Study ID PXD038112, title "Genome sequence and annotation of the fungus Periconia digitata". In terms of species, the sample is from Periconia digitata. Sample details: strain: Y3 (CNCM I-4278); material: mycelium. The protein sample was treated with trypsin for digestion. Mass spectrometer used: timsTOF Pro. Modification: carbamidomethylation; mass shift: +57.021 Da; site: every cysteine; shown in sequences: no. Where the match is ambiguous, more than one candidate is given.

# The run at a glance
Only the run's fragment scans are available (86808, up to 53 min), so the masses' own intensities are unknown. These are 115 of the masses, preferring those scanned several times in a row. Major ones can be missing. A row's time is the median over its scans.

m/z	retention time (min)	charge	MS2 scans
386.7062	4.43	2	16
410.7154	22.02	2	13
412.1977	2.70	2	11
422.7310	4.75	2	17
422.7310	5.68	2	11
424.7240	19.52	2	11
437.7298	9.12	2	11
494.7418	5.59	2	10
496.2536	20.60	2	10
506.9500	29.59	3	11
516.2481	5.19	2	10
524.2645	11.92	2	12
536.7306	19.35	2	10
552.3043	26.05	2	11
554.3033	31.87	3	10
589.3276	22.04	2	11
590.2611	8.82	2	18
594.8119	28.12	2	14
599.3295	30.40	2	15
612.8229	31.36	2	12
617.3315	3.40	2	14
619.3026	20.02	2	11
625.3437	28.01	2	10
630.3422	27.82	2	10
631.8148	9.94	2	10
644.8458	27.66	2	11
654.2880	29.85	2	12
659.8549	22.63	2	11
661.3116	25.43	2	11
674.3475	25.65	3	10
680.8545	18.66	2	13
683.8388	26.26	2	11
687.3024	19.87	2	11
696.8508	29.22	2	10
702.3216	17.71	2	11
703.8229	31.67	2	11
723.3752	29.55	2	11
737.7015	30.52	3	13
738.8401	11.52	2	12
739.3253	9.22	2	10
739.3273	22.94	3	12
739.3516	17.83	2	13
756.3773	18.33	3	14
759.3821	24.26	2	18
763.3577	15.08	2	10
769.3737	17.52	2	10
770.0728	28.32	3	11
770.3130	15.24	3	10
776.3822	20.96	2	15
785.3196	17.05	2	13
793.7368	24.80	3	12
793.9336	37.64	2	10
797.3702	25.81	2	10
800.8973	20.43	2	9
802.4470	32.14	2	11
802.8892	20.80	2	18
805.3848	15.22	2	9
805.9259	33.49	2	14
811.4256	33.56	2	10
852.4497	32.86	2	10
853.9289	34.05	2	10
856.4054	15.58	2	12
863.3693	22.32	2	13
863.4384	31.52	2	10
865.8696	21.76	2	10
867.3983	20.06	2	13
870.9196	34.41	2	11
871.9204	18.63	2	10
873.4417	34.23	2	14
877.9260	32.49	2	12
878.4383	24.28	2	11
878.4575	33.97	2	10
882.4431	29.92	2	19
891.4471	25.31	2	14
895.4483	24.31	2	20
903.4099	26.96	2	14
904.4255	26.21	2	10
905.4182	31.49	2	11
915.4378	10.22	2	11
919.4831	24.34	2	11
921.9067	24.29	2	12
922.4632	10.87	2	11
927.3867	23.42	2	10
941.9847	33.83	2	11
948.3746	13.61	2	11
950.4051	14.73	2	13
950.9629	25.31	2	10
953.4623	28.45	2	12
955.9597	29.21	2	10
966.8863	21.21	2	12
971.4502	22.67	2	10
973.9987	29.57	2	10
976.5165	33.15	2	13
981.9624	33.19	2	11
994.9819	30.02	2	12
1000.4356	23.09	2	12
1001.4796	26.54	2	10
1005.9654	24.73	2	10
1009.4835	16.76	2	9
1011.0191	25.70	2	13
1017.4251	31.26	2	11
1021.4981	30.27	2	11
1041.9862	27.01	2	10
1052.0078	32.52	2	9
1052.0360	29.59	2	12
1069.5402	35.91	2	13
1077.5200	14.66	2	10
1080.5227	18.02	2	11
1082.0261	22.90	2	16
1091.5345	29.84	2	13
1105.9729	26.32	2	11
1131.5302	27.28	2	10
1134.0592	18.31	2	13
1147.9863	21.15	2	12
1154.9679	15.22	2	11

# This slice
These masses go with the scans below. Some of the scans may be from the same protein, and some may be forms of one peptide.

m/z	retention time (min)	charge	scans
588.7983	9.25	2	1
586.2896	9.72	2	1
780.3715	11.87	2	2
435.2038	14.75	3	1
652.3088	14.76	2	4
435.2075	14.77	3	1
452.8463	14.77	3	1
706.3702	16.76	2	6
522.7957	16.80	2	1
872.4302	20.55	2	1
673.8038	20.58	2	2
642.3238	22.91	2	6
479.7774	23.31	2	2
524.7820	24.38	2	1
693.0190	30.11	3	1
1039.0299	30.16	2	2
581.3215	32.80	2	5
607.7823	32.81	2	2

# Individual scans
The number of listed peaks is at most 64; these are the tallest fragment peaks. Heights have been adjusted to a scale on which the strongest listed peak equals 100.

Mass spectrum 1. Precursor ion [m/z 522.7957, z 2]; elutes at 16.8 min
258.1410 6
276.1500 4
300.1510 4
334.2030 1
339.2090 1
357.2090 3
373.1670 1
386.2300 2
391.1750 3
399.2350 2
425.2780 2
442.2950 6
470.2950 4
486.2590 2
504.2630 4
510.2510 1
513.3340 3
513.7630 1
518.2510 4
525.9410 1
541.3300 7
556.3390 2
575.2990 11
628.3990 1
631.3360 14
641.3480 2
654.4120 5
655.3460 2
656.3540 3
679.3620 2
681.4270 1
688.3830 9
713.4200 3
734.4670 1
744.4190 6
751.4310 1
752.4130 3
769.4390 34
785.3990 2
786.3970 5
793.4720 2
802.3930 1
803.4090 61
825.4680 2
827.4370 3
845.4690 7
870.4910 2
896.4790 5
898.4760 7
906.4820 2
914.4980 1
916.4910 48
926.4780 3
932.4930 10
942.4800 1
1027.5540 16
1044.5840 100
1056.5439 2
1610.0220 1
Labelled peaks:
* 1044.5840 = prec
* 803.4090 = y7
* 916.4910 = y8
* 769.4390 = b7
* 575.2990 = y5
* 688.3830 = y6
* 898.4760 = b8
* 541.3300 = b5
* 258.1410 = y2-H2O
* 654.4120 = b6
* 470.2950 = b4
* 300.1510 = internal DIA
* 276.1500 = y2
* 504.2630 = y4
* 357.2090 = b3
* 513.3340 = a5
* 752.4130 = b7-NH3
* 391.1750 = y3
* 785.3990 = y7-H2O
* 870.4910 = a8
* 373.1670 = y3-H2O
* 751.4310 = b7-H2O
Assignment: KLDIAIDEK
Confidence: confident, 99%
Protein: Phosphatidylinositol transfer protein SFH5 (PDIGIT_LOCUS13756, A0A9W4UQR0)

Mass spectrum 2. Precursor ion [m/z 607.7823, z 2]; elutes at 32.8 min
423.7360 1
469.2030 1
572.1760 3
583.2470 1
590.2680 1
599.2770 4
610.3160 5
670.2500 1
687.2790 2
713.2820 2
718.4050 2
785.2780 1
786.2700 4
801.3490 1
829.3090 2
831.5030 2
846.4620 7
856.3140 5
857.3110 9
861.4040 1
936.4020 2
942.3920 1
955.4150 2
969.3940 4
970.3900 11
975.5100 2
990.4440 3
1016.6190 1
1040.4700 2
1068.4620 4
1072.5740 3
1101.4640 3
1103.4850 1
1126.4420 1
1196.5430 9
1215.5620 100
Labelled peaks:
* 856.3140 = b7
* 1068.4620 = b9
* 969.3940 = b8
* 599.2770 = prec-NH3^2
* 1101.4640 = y9
* 1040.4700 = a9
* 936.4020 = y8-H2O
* 670.2500 = b5
* 469.2030 = y8-NH3^2
* 785.2780 = b6
Assignment: LFEQVDALVK + an iron(III) ion in place of three protons (+52.911 Da) (site open)
Confidence: tentative, 40%
Protein: Phosphatidylinositol transfer protein SFH5 (PDIGIT_LOCUS13756, A0A9W4UQR0), if the peptide is right

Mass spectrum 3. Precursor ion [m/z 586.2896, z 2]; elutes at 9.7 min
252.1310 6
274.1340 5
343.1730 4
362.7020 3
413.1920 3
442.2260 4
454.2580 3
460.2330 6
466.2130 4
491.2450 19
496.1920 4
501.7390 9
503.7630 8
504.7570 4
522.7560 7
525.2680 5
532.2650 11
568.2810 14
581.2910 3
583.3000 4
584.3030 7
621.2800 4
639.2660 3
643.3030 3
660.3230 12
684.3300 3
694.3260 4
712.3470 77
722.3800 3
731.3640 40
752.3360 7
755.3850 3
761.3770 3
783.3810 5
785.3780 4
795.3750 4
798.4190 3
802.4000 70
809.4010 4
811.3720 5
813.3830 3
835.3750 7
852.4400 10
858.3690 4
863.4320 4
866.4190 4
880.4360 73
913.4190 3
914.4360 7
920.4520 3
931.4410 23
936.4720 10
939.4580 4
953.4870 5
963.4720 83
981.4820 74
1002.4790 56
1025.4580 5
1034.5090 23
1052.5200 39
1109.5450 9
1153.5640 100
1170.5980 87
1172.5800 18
Labelled peaks:
* 963.4720 = b9-H2O
* 712.3470 = b6
* 981.4820 = b9
* 880.4360 = b8
* 1052.5200 = b10
* 1034.5090 = b10-H2O
* 491.2450 = b9^2
* 852.4400 = a8
* 460.2330 = y5
* 953.4870 = a9
* 809.4010 = b7
* 583.3000 = b5
* 442.2260 = y5-H2O
Assignment: KPVEEEPATAT
Confidence: confident, 99%
Protein: Phosphatidylinositol transfer protein SFH5 (PDIGIT_LOCUS13756, A0A9W4UQR0)

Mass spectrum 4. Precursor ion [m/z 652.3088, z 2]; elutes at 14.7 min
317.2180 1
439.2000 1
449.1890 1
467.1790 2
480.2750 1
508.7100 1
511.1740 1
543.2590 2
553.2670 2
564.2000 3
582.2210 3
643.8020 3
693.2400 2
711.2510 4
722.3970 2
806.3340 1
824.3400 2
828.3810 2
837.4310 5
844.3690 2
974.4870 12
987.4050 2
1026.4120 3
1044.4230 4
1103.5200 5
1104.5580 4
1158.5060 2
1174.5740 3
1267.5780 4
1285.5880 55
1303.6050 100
Labelled peaks:
* 1303.6050 = prec
* 974.4870 = y8
* 837.4310 = y7
* 1103.5200 = y9
* 1044.4230 = b9
* 711.2510 = b6
* 643.8020 = prec-NH3^2
* 1026.4120 = b9-H2O
* 1174.5740 = y10
* 582.2210 = b5
* 564.2000 = b5-H2O
* 824.3400 = b7
* 543.2590 = y9-H2O^2
* 722.3970 = y6
* 987.4050 = b8
* 693.2400 = b6-H2O
* 806.3340 = b7-H2O
* 317.2180 = y3
* 480.2750 = y4
* 511.1740 = internal EHDE
Assignment: EAEHDEIYGIK
Confidence: confident, 99%
Protein: Phosphatidylinositol transfer protein SFH5 (PDIGIT_LOCUS13756, A0A9W4UQR0)

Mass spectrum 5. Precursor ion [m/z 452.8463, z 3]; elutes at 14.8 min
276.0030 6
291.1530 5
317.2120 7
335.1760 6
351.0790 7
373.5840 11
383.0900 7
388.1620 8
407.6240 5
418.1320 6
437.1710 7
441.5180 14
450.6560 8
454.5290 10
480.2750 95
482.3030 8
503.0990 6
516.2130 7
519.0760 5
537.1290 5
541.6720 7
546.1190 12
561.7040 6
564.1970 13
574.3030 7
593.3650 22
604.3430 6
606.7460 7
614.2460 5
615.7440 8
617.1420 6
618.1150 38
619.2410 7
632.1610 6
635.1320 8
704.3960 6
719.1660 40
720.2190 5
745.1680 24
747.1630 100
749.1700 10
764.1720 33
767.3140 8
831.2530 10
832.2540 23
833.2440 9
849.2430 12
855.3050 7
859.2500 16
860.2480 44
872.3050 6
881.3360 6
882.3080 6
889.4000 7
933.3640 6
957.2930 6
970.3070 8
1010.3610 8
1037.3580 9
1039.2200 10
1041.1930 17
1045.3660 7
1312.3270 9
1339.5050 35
Relative to scan 4, the neutral mass is about 52.91 Da heavier. Recurring here: that scan's y3 and y4. Shifted by that mass: scan 4's b5 to 635.1320, b6 to 764.1720.
Labelled peaks:
* 480.2750 = y4
* 764.1720 = b6
* 593.3650 = y5
* 859.2500 = b7-H2O
* 373.5840 = b6-H2O^2
* 635.1320 = b5
* 1010.3610 = y8-NH3
* 317.2120 = y3
* 437.1710 = y7-NH3^2
* 704.3960 = y6-H2O
* 614.2460 = y10^2
Assignment: EAEHDEIYGIK with an iron(III) ion in place of three protons (+52.911 Da); the site is not settled
Confidence: fairly confident, 90%
Protein: Phosphatidylinositol transfer protein SFH5 (PDIGIT_LOCUS13756, A0A9W4UQR0)

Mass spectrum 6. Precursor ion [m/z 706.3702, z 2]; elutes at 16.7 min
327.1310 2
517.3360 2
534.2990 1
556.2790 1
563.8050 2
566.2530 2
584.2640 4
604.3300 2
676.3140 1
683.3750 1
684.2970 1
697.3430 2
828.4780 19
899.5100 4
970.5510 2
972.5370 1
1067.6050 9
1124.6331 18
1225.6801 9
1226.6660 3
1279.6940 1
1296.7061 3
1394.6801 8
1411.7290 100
Labelled peaks:
* 1411.7290 = prec
* 828.4780 = y7
* 1124.6331 = y11
* 1067.6050 = y10
* 1225.6801 = y12
* 899.5100 = y8
* 584.2640 = b7
* 1296.7061 = y13
* 970.5510 = y9
* 604.3300 = y12-H2O^2
* 327.1310 = b4-H2O
* 517.3360 = y4
* 566.2530 = b7-H2O
* 534.2990 = y10^2
* 1279.6940 = y13-NH3
Assignment: DATGPAAPVDELKK
Confidence: confident, 99%
Protein: Phosphatidylinositol transfer protein SFH5 (PDIGIT_LOCUS13756, A0A9W4UQR0)

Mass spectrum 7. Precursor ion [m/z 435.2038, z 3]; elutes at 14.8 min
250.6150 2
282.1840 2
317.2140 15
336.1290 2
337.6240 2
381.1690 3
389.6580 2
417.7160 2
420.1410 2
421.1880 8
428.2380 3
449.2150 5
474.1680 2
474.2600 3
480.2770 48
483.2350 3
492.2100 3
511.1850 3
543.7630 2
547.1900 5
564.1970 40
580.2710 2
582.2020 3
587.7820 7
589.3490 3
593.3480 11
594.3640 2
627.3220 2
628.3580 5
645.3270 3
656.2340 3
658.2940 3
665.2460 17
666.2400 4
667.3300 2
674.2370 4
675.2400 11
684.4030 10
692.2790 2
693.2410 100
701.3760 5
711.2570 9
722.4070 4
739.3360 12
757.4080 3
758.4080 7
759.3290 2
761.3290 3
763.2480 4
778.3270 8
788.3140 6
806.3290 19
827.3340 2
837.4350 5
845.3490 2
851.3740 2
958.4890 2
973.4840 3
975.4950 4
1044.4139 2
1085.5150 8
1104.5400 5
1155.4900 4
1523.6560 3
Same neutral mass as scan 4, in a different charge state and at about the same time. The peaks in common include scan 4's b6, b9, y3, y4, y6 and y7.
Labelled peaks:
* 693.2410 = b6-H2O
* 480.2770 = y4
* 564.1970 = b5-H2O
* 806.3290 = b7-H2O
* 317.2140 = y3
* 711.2570 = b6
* 1085.5150 = y9-H2O
* 587.7820 = y10^2
* 837.4350 = y7
* 722.4070 = y6
* 582.2020 = b5
* 543.7630 = y9-NH3^2
* 1044.4139 = b9
Assignment: EAEHDEIYGIK
Confidence: confident, 99%
Protein: Phosphatidylinositol transfer protein SFH5 (PDIGIT_LOCUS13756, A0A9W4UQR0)

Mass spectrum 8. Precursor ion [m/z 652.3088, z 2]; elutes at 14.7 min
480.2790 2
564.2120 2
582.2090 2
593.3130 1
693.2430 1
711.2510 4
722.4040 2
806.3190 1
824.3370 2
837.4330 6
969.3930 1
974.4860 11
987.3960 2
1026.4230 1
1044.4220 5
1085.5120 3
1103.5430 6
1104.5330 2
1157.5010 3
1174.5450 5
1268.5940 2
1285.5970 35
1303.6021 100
Same precursor as scan 4 and at about the same time. The peaks in common include scan 4's b7, b8, b9, y4, y6, y7, y8 and y9.
Labelled peaks:
* 1303.6021 = prec
* 974.4860 = y8
* 837.4330 = y7
* 1103.5430 = y9
* 1044.4220 = b9
* 711.2510 = b6
* 1157.5010 = b10
* 1085.5120 = y9-H2O
* 582.2090 = b5
* 824.3370 = b7
* 722.4040 = y6
* 480.2790 = y4
* 987.3960 = b8
* 806.3190 = b7-H2O
* 1026.4230 = b9-H2O
* 693.2430 = b6-H2O
* 969.3930 = b8-H2O
Assignment: EAEHDEIYGIK
Confidence: confident, 99%
Protein: Phosphatidylinositol transfer protein SFH5 (PDIGIT_LOCUS13756, A0A9W4UQR0)

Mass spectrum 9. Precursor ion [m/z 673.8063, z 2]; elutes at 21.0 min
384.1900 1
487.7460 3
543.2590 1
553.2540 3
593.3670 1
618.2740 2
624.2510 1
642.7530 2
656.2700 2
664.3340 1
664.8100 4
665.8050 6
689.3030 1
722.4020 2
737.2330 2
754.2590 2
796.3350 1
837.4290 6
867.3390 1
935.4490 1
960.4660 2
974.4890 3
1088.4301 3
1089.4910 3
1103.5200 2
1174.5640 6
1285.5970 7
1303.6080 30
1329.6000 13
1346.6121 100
Labelled peaks:
* 1346.6121 = prec
* 837.4290 = y7
* 1174.5640 = y10
* 664.8100 = prec-H2O^2
* 974.4890 = y8
* 487.7460 = y8^2
* 754.2590 = b6
* 1103.5200 = y9
* 722.4020 = y6
* 867.3390 = b7
* 543.2590 = y9-H2O^2
* 593.3670 = y5
Assignment: [Carbamyl]-EAEHDEIYGIK
Confidence: tentative, 40%
Protein: Phosphatidylinositol transfer protein SFH5 (PDIGIT_LOCUS13756, A0A9W4UQR0), if the peptide is right

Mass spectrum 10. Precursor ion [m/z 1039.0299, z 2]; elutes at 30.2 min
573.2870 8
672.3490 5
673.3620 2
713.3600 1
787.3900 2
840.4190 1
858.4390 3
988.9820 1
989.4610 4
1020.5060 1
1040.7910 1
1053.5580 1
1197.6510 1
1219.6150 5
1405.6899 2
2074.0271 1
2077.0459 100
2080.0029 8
Labelled peaks:
* 2077.0459 = prec
* 573.2870 = b6
* 672.3490 = b7
* 1219.6150 = y11
* 858.4390 = b8
* 1405.6899 = y12
* 840.4190 = b8-H2O
Assignment: TDTAALVWPETPAEHPLTK
Confidence: tentative, 60%
Protein: Phosphatidylinositol transfer protein SFH5 (PDIGIT_LOCUS13756, A0A9W4UQR0), if the peptide is right

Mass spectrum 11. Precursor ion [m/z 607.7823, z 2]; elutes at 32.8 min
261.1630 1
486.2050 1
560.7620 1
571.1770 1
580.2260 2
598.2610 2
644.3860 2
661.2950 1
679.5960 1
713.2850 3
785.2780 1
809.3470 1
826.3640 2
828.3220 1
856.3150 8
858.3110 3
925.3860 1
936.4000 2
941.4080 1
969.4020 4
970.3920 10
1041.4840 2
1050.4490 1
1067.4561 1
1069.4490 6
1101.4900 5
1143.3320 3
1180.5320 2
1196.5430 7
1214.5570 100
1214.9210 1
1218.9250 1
Labelled peaks:
* 856.3150 = b7
* 1101.4900 = y9
* 969.4020 = b8
* 785.2780 = b6
* 941.4080 = a8
* 828.3220 = a7
* 571.1770 = b4
* 261.1630 = b2
* 1050.4490 = b9-H2O
Assignment: LFEQVDALVK, carrying an iron(III) ion in place of three protons (+52.911 Da) at an undetermined site
Confidence: tentative, 40%
Protein: Phosphatidylinositol transfer protein SFH5 (PDIGIT_LOCUS13756, A0A9W4UQR0), if the peptide is right

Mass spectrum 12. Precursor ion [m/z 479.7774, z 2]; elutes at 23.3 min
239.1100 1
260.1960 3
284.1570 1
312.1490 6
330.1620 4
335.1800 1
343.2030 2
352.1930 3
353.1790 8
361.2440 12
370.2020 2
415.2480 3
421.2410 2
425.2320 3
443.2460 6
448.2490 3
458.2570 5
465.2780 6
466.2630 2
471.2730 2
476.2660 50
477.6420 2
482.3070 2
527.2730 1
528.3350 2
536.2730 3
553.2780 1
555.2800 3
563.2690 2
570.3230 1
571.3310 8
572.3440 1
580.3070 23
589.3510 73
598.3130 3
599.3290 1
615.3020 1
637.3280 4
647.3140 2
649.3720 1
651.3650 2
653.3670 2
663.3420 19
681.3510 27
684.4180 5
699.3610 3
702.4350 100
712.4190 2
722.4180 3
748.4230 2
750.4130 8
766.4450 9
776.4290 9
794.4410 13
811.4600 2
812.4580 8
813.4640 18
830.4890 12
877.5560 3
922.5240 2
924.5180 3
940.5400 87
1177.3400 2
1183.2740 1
Labelled peaks:
* 702.4350 = y6
* 589.3510 = y5
* 476.2660 = y4
* 681.3510 = b6-H2O
* 580.3070 = b5-H2O
* 813.4640 = y7-NH3
* 794.4410 = b7-H2O
* 830.4890 = y7
* 361.2440 = y3
* 353.1790 = b3-NH3
* 812.4580 = b7
* 571.3310 = y5-H2O
* 465.2780 = b4-H2O
* 443.2460 = internal LLDT
* 458.2570 = y4-H2O
* 684.4180 = y6-H2O
* 330.1620 = internal LDT
* 260.1960 = y2
* 699.3610 = b6
* 352.1930 = b3-H2O
* 598.3130 = b5
* 471.2730 = prec-NH3^2
* 343.2030 = y6-NH3^2
* 370.2020 = b3
* 466.2630 = b4-NH3
* 239.1100 = b2-H2O
* 570.3230 = a5
Assignment: QQLLDTLK
Confidence: confident, 99%
Protein: Phosphatidylinositol transfer protein SFH5 (PDIGIT_LOCUS13756, A0A9W4UQR0)

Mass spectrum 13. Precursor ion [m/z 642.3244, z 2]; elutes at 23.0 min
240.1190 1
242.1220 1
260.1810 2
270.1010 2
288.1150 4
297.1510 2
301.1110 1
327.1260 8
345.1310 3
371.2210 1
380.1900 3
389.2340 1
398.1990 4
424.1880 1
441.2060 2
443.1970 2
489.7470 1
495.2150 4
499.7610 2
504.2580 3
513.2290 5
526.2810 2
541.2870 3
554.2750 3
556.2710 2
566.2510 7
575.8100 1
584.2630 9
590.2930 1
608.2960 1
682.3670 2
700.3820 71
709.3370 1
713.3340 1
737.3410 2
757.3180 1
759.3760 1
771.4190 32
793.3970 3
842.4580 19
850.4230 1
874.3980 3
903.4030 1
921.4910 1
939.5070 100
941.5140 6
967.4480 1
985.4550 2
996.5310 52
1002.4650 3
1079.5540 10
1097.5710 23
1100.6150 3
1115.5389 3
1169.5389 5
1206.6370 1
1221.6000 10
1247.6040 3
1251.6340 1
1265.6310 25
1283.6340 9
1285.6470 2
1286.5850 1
Relative to scan 6, the neutral mass is about 128.09 Da lighter. Recurring here: that scan's b7. Moved by the same mass: scan 6's y4 to 389.2340 (y3 here), y7 to 700.3820 (y6 here), y8 to 771.4190 (y7 here), y9 to 842.4580 (y8 here), y10 to 939.5070 (y9 here).
Labelled peaks:
* 939.5070 = y9
* 700.3820 = y6
* 996.5310 = y10
* 771.4190 = y7
* 1097.5710 = y11
* 842.4580 = y8
* 1079.5540 = y11-H2O
* 584.2630 = b7
* 1283.6340 = prec
* 327.1260 = b4-H2O
* 566.2510 = b7-H2O
* 513.2290 = b6
* 288.1150 = b3
* 495.2150 = b6-H2O
* 554.2750 = internal PVDEL
* 504.2580 = y4
* 345.1310 = b4
* 682.3670 = y6-H2O
* 297.1510 = internal GPAA
* 270.1010 = b3-H2O
* 556.2710 = a7
* 424.1880 = b5-H2O
* 371.2210 = y3-H2O
* 575.8100 = y12-H2O^2
* 921.4910 = y9-H2O
* 389.2340 = y3
Assignment: DATGPAAPVDELK
Confidence: confident, 99%
Protein: Phosphatidylinositol transfer protein SFH5 (PDIGIT_LOCUS13756, A0A9W4UQR0)

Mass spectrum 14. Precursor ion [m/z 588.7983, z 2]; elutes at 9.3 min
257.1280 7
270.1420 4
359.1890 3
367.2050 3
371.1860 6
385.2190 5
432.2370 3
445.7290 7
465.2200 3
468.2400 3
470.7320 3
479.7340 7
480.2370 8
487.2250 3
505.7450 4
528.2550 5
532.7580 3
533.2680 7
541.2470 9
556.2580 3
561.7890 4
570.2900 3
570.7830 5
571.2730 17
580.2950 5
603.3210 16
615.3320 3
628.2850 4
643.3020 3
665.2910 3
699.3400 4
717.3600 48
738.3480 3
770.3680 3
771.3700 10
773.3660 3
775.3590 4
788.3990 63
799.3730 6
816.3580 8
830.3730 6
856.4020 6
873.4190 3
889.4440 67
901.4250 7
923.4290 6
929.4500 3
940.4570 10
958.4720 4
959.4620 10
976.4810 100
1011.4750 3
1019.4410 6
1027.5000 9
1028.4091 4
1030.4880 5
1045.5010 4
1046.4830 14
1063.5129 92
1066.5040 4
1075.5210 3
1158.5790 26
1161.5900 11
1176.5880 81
Labelled peaks:
* 976.4810 = y9
* 1063.5129 = y10
* 1176.5880 = prec
* 889.4440 = y8
* 788.3990 = y7
* 717.3600 = y6
* 603.3210 = y5
* 1046.4830 = y10-NH3
* 959.4620 = y9-NH3
* 771.3700 = y7-NH3
* 480.2370 = y9-NH3^2
* 479.7340 = y9-H2O^2
* 371.1860 = b4-H2O
* 385.2190 = y3
* 1030.4880 = b10
* 580.2950 = prec-NH3^2
* 270.1420 = b3-H2O
* 699.3400 = y6-H2O
* 958.4720 = y9-H2O
* 775.3590 = b8-NH3
* 1045.5010 = y10-H2O
* 628.2850 = b7-NH3
* 556.2580 = b6-H2O
* 367.2050 = y3-H2O
* 465.2200 = b9^2
* 929.4500 = b9
* 359.1890 = y6^2
Assignment: LSSTANAFHTK
Confidence: confident, 99%
Protein: Phosphatidylinositol transfer protein SFH5 (PDIGIT_LOCUS13756, A0A9W4UQR0)

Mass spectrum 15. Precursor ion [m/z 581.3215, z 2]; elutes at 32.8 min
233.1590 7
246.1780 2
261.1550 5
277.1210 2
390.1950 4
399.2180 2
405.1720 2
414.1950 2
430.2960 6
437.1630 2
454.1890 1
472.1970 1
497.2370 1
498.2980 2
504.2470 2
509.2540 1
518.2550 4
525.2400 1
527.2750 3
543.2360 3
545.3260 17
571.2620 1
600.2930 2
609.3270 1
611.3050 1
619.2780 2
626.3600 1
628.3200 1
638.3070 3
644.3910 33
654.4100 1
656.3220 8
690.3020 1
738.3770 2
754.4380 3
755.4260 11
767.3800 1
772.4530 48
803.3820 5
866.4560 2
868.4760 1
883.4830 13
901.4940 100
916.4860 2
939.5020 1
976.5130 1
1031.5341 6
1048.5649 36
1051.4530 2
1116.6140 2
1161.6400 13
Labelled peaks:
* 901.4940 = y8
* 772.4530 = y7
* 1048.5649 = y9
* 644.3910 = y6
* 545.3260 = y5
* 883.4830 = y8-H2O
* 1161.6400 = prec
* 755.4260 = y7-NH3
* 233.1590 = a2
* 1031.5341 = y9-NH3
* 430.2960 = y4
* 803.3820 = b7
* 261.1550 = b2
* 390.1950 = b3
* 518.2550 = b4
* 754.4380 = y7-H2O
* 916.4860 = b8
* 399.2180 = internal VDAL
* 405.1720 = internal FEQ
* 414.1950 = internal QVDA
* 246.1780 = y2
* 600.2930 = b5-NH3
* 472.1970 = internal EQVD
Assignment: LFEQVDALVK
Confidence: confident, 99%
Protein: Phosphatidylinositol transfer protein SFH5 (PDIGIT_LOCUS13756, A0A9W4UQR0)

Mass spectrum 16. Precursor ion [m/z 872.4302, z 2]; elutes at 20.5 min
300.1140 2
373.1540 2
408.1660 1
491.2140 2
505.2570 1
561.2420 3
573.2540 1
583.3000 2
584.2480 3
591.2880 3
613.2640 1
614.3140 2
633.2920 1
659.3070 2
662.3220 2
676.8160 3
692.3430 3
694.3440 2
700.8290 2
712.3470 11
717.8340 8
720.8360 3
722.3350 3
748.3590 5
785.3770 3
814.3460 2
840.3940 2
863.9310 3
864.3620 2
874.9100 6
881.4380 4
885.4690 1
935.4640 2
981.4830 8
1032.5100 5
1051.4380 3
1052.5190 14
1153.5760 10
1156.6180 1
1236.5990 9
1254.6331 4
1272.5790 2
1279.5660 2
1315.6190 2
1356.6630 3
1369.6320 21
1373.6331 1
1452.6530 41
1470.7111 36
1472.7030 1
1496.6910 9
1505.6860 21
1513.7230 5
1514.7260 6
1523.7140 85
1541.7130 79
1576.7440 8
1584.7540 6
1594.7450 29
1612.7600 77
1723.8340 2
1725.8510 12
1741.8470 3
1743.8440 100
Against scan 3, the neutral mass is about 572.28 Da heavier. Recurring here: that scan's b5, b6, b9 and b10. Shifted by that mass: scan 3's y5 to 1032.5100 (y11 here).
Labelled peaks:
* 1743.8440 = prec
* 1523.7140 = b15-H2O
* 1541.7130 = b15
* 1612.7600 = b16
* 1452.6530 = b14-H2O
* 1470.7111 = b14
* 1594.7450 = b16-H2O
* 1369.6320 = b13
* 1052.5190 = b10
* 712.3470 = b6
* 1153.5760 = b11
* 1236.5990 = b12-H2O
* 981.4830 = b9
* 1514.7260 = a15 13C
* 1513.7230 = a15
* 1032.5100 = y11
* 1254.6331 = b12
* 692.3430 = y7
* 863.9310 = prec-NH3^2
* 676.8160 = b13-NH3^2
* 591.2880 = y6
* 583.3000 = b5
* 694.3440 = b6-H2O
* 1272.5790 = y13-H2O
* 935.4640 = y10
Assignment: KPVEEEPATATTDTAAL
Confidence: confident, 99%
Protein: Phosphatidylinositol transfer protein SFH5 (PDIGIT_LOCUS13756, A0A9W4UQR0)

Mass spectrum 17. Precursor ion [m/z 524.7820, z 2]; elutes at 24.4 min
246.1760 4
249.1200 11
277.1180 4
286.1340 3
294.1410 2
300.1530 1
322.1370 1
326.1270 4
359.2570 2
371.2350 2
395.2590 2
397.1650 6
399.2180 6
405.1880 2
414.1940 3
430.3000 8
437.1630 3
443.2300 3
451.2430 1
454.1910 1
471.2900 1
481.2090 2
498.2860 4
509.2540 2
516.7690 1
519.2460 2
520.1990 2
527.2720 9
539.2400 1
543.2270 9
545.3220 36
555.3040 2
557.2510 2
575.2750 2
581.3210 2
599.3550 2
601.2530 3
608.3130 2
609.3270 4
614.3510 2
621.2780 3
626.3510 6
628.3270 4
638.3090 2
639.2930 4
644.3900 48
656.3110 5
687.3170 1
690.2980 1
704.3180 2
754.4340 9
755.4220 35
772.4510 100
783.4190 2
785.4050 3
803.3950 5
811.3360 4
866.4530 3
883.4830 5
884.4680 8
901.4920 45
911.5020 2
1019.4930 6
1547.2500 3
Compared with scan 15, the neutral mass is about 113.08 Da lighter. Shared peaks include that scan's y2, y4, y5, y6, y7 and y8. Shifted by that mass: scan 15's b3 to 277.1180 (b2 here), b7 to 690.2980 (b6 here), b8 to 803.3950 (b7 here).
Labelled peaks:
* 772.4510 = y7
* 644.3900 = y6
* 901.4920 = y8
* 545.3220 = y5
* 755.4220 = y7-NH3
* 249.1200 = a2
* 754.4340 = y7-H2O
* 884.4680 = b8-H2O
* 430.3000 = y4
* 399.2180 = internal VDAL
* 803.3950 = b7
* 883.4830 = y8-H2O
* 277.1180 = b2
* 246.1760 = y2
* 414.1940 = internal QVDA
* 601.2530 = b5-H2O
* 359.2570 = y3
* 300.1530 = internal DAL
* 690.2980 = b6
* 451.2430 = y8^2
Assignment: FEQVDALVK
Confidence: confident, 99%
Protein: Phosphatidylinositol transfer protein SFH5 (PDIGIT_LOCUS13756, A0A9W4UQR0)

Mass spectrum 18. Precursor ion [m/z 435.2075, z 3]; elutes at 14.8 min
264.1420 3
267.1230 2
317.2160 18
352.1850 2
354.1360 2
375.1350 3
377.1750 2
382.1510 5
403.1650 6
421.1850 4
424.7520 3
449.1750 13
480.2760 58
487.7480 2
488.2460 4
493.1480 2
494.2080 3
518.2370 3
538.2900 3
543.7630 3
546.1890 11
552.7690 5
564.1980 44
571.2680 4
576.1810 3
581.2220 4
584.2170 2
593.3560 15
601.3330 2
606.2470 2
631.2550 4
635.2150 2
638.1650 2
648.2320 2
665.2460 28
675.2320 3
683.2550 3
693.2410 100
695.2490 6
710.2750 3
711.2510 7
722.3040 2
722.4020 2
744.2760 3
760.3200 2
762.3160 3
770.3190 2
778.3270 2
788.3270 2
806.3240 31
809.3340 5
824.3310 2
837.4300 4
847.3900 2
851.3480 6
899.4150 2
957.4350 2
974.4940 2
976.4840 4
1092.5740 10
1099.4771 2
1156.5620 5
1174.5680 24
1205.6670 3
Same neutral mass as scan 4, in a different charge state and at about the same time. Shared peaks include that scan's b6, b7, y3, y4, y6, y7, y8 and y10.
Labelled peaks:
* 693.2410 = b6-H2O
* 480.2760 = y4
* 564.1980 = b5-H2O
* 806.3240 = b7-H2O
* 1174.5680 = y10
* 317.2160 = y3
* 593.3560 = y5
* 449.1750 = b4-H2O
* 711.2510 = b6
* 1156.5620 = y10-H2O
* 837.4300 = y7
* 494.2080 = b8^2
* 543.7630 = y9-NH3^2
* 683.2550 = a6
* 824.3310 = b7
* 974.4940 = y8
* 487.7480 = y8^2
* 722.4020 = y6
Assignment: EAEHDEIYGIK
Confidence: confident, 99%
Protein: Phosphatidylinositol transfer protein SFH5 (PDIGIT_LOCUS13756, A0A9W4UQR0)

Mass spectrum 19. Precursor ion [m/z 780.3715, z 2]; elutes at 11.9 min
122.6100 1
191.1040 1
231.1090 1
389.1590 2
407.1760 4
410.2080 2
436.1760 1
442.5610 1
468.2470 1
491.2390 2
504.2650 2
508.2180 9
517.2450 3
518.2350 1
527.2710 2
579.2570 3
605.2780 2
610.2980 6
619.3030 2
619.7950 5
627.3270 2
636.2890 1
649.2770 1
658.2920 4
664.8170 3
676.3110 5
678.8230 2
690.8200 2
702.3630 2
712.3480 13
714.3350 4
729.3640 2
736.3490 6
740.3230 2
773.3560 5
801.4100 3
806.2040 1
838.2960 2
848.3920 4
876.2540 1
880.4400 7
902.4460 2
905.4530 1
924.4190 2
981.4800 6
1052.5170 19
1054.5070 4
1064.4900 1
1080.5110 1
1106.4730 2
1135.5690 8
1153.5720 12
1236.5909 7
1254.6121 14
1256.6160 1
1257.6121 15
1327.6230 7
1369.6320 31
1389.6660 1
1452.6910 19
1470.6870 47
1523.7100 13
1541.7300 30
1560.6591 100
Compared with scan 16, this peptide measures about 184.12 Da lighter. Recurring here: that scan's b6, b9, b10, b11, b12, b13 and b14. Shifted by that mass: scan 16's y6 to 407.1760 (y4 here), y7 to 508.2180 (y5 here), y11 to 848.3920 (y9 here).
Labelled peaks:
* 1470.6870 = b14
* 1369.6320 = b13
* 1052.5170 = b10
* 1452.6910 = b14-H2O
* 1254.6121 = b12
* 712.3480 = b6
* 1153.5720 = b11
* 508.2180 = y5
* 1135.5690 = b11-H2O
* 880.4400 = b8
* 1236.5909 = b12-H2O
* 981.4800 = b9
* 676.3110 = b13-H2O^2
* 407.1760 = y4
* 848.3920 = y9
* 579.2570 = y6
* 389.1590 = y4-H2O
* 491.2390 = b9^2
* 619.3030 = b12-NH3^2
* 1106.4730 = y11
* 191.1040 = y2
Assignment: KPVEEEPATATTDTA
Confidence: confident, 99%
Protein: Phosphatidylinositol transfer protein SFH5 (PDIGIT_LOCUS13756, A0A9W4UQR0)

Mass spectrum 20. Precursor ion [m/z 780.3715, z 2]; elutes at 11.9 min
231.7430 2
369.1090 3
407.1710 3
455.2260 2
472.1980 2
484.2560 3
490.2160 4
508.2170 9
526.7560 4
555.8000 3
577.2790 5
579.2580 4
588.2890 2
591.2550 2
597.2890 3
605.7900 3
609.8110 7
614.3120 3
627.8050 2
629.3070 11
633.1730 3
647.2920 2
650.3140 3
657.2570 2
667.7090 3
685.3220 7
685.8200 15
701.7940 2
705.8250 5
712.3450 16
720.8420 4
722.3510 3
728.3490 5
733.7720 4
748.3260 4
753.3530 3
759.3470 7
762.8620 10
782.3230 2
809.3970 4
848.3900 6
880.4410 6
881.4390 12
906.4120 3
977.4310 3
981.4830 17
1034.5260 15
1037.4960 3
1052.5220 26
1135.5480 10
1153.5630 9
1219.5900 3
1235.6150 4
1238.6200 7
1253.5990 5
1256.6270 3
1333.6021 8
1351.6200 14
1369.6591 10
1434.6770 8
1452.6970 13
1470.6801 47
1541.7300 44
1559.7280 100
The same precursor as scan 19 and at about the same time. Shared peaks include scan 19's b10, b11, b13, b14, y4, y5, y6 and y9.
Labelled peaks:
* 1559.7280 = prec
* 1470.6801 = b14
* 1052.5220 = b10
* 981.4830 = b9
* 712.3450 = b6
* 1351.6200 = b13-H2O
* 1452.6970 = b14-H2O
* 1135.5480 = b11-H2O
* 1369.6591 = b13
* 1153.5630 = b11
* 508.2170 = y5
* 685.3220 = b13^2
* 880.4410 = b8
* 848.3900 = y9
* 577.2790 = b11^2
* 490.2160 = y5-H2O
* 526.7560 = b10^2
* 579.2580 = y6
* 809.3970 = b7
* 407.1710 = y4
* 977.4310 = y10
* 627.8050 = b12^2
Assignment: KPVEEEPATATTDTA
Confidence: confident, 99%
Protein: Phosphatidylinositol transfer protein SFH5 (PDIGIT_LOCUS13756, A0A9W4UQR0)

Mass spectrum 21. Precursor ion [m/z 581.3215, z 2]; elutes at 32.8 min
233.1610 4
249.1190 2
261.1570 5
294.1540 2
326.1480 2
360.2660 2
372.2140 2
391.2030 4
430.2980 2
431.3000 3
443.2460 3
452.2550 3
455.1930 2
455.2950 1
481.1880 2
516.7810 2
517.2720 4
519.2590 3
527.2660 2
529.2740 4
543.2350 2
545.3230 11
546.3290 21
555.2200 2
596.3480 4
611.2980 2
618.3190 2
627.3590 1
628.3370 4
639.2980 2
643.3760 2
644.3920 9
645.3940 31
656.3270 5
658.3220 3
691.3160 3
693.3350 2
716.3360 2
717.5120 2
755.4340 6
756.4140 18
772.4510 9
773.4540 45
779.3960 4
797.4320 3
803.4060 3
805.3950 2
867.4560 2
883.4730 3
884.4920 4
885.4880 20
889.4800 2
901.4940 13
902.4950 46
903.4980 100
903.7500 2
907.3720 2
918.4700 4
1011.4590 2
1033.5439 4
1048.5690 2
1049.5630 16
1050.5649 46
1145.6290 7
The same precursor as scan 15 and at about the same time. The peaks in common include scan 15's b2, y4, y5, y6, y7, y8 and y9.
Labelled peaks:
* 901.4940 = y8
* 545.3230 = y5
* 772.4510 = y7
* 644.3920 = y6
* 755.4340 = y7-NH3
* 261.1570 = b2
* 233.1610 = a2
* 883.4730 = y8-H2O
* 430.2980 = y4
* 1048.5690 = y9
* 627.3590 = y6-NH3
Assignment: LFEQVDALVK
Confidence: fairly confident, 90%
Protein: Phosphatidylinositol transfer protein SFH5 (PDIGIT_LOCUS13756, A0A9W4UQR0)

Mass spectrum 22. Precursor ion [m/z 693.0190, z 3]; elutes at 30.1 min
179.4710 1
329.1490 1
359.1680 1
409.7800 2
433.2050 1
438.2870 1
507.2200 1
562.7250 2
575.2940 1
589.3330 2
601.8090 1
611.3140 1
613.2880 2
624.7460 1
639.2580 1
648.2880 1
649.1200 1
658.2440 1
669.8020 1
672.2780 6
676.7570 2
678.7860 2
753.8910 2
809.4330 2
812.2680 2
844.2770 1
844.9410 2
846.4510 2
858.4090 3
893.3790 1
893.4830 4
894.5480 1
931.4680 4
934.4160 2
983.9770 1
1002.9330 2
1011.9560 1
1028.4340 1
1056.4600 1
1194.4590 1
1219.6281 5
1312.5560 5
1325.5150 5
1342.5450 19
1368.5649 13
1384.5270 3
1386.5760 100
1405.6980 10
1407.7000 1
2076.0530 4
Labelled peaks:
* 1405.6980 = y12
* 1219.6281 = y11
* 809.4330 = y14^2
* 844.9410 = y15^2
* 601.8090 = y11-NH3^2
Assignment: TDTAALVWPETPAEHPLTK
Confidence: tentative, 60%
Protein: Phosphatidylinositol transfer protein SFH5 (PDIGIT_LOCUS13756, A0A9W4UQR0), if the peptide is right

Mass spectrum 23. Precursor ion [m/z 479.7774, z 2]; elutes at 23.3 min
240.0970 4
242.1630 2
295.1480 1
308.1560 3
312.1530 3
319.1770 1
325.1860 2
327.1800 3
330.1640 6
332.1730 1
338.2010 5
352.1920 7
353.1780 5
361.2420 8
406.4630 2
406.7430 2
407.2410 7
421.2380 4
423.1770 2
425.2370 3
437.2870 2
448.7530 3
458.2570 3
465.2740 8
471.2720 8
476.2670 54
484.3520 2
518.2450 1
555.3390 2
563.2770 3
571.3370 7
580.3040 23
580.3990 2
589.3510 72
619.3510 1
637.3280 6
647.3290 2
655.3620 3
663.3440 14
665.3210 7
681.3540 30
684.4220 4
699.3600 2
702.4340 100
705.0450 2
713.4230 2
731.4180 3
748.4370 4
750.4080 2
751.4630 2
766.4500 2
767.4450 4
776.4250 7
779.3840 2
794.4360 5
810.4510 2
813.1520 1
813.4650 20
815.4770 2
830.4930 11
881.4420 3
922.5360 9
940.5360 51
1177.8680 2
Same precursor as scan 12 and at about the same time. The peaks in common include that scan's b6, y3, y4, y5, y6 and y7.
Labelled peaks:
* 702.4340 = y6
* 589.3510 = y5
* 476.2670 = y4
* 681.3540 = b6-H2O
* 580.3040 = b5-H2O
* 813.4650 = y7-NH3
* 830.4930 = y7
* 361.2420 = y3
* 465.2740 = b4-H2O
* 352.1920 = b3-H2O
* 407.2410 = y7-NH3^2
* 571.3370 = y5-H2O
* 330.1640 = internal LDT
* 353.1780 = b3-NH3
* 794.4360 = b7-H2O
* 240.0970 = b2-NH3
* 684.4220 = y6-H2O
* 458.2570 = y4-H2O
* 312.1530 = internal LDT-H2O
* 406.7430 = y7-H2O^2
* 699.3600 = b6
Assignment: QQLLDTLK
Confidence: confident, 99%
Protein: Phosphatidylinositol transfer protein SFH5 (PDIGIT_LOCUS13756, A0A9W4UQR0)

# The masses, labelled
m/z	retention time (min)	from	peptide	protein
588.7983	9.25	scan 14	LSSTANAFHTK	Phosphatidylinositol transfer protein SFH5 (A0A9W4UQR0)
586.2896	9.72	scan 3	KPVEEEPATAT	Phosphatidylinositol transfer protein SFH5 (A0A9W4UQR0)
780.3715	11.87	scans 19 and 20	KPVEEEPATATTDTA	Phosphatidylinositol transfer protein SFH5 (A0A9W4UQR0)
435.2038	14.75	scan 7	EAEHDEIYGIK	Phosphatidylinositol transfer protein SFH5 (A0A9W4UQR0)
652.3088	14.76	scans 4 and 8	EAEHDEIYGIK	Phosphatidylinositol transfer protein SFH5 (A0A9W4UQR0)
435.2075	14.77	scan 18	EAEHDEIYGIK	Phosphatidylinositol transfer protein SFH5 (A0A9W4UQR0)
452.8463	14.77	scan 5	EAEHDEIYGIK plus an iron(III) ion in place of three protons (+52.911 Da), site not determined	Phosphatidylinositol transfer protein SFH5 (A0A9W4UQR0)
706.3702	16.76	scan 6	DATGPAAPVDELKK	Phosphatidylinositol transfer protein SFH5 (A0A9W4UQR0)
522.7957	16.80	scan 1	KLDIAIDEK	Phosphatidylinositol transfer protein SFH5 (A0A9W4UQR0)
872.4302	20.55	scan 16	KPVEEEPATATTDTAAL	Phosphatidylinositol transfer protein SFH5 (A0A9W4UQR0)
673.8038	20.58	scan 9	[Carbamyl]-EAEHDEIYGIK (only a guess)	Phosphatidylinositol transfer protein SFH5 (A0A9W4UQR0), if the peptide is right
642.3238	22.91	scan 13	DATGPAAPVDELK	Phosphatidylinositol transfer protein SFH5 (A0A9W4UQR0)
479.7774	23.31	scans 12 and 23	QQLLDTLK	Phosphatidylinositol transfer protein SFH5 (A0A9W4UQR0)
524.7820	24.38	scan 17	FEQVDALVK	Phosphatidylinositol transfer protein SFH5 (A0A9W4UQR0)
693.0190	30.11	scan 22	TDTAALVWPETPAEHPLTK (uncertain)	Phosphatidylinositol transfer protein SFH5 (A0A9W4UQR0), if the peptide is right
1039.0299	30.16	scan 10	TDTAALVWPETPAEHPLTK (uncertain)	Phosphatidylinositol transfer protein SFH5 (A0A9W4UQR0), if the peptide is right
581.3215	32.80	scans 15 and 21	LFEQVDALVK	Phosphatidylinositol transfer protein SFH5 (A0A9W4UQR0)
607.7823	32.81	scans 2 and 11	LFEQVDALVK, carrying an iron(III) ion in place of three protons (+52.911 Da) at an undetermined site (only a guess)	Phosphatidylinositol transfer protein SFH5 (A0A9W4UQR0), if the peptide is right

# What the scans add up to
- Scans 1, 3, 4, 5, 6, 7, 8, 12, 13, 14, 15, 16, 17, 18, 19, 20, 21 and 23: 11 peptides of Phosphatidylinositol transfer protein SFH5 (PDIGIT_LOCUS13756, A0A9W4UQR0). These scans cover residues 59-97, 111-142 and 161-168 of its 377 residues. Scans 2, 9, 10, 11 and 22 may belong here too.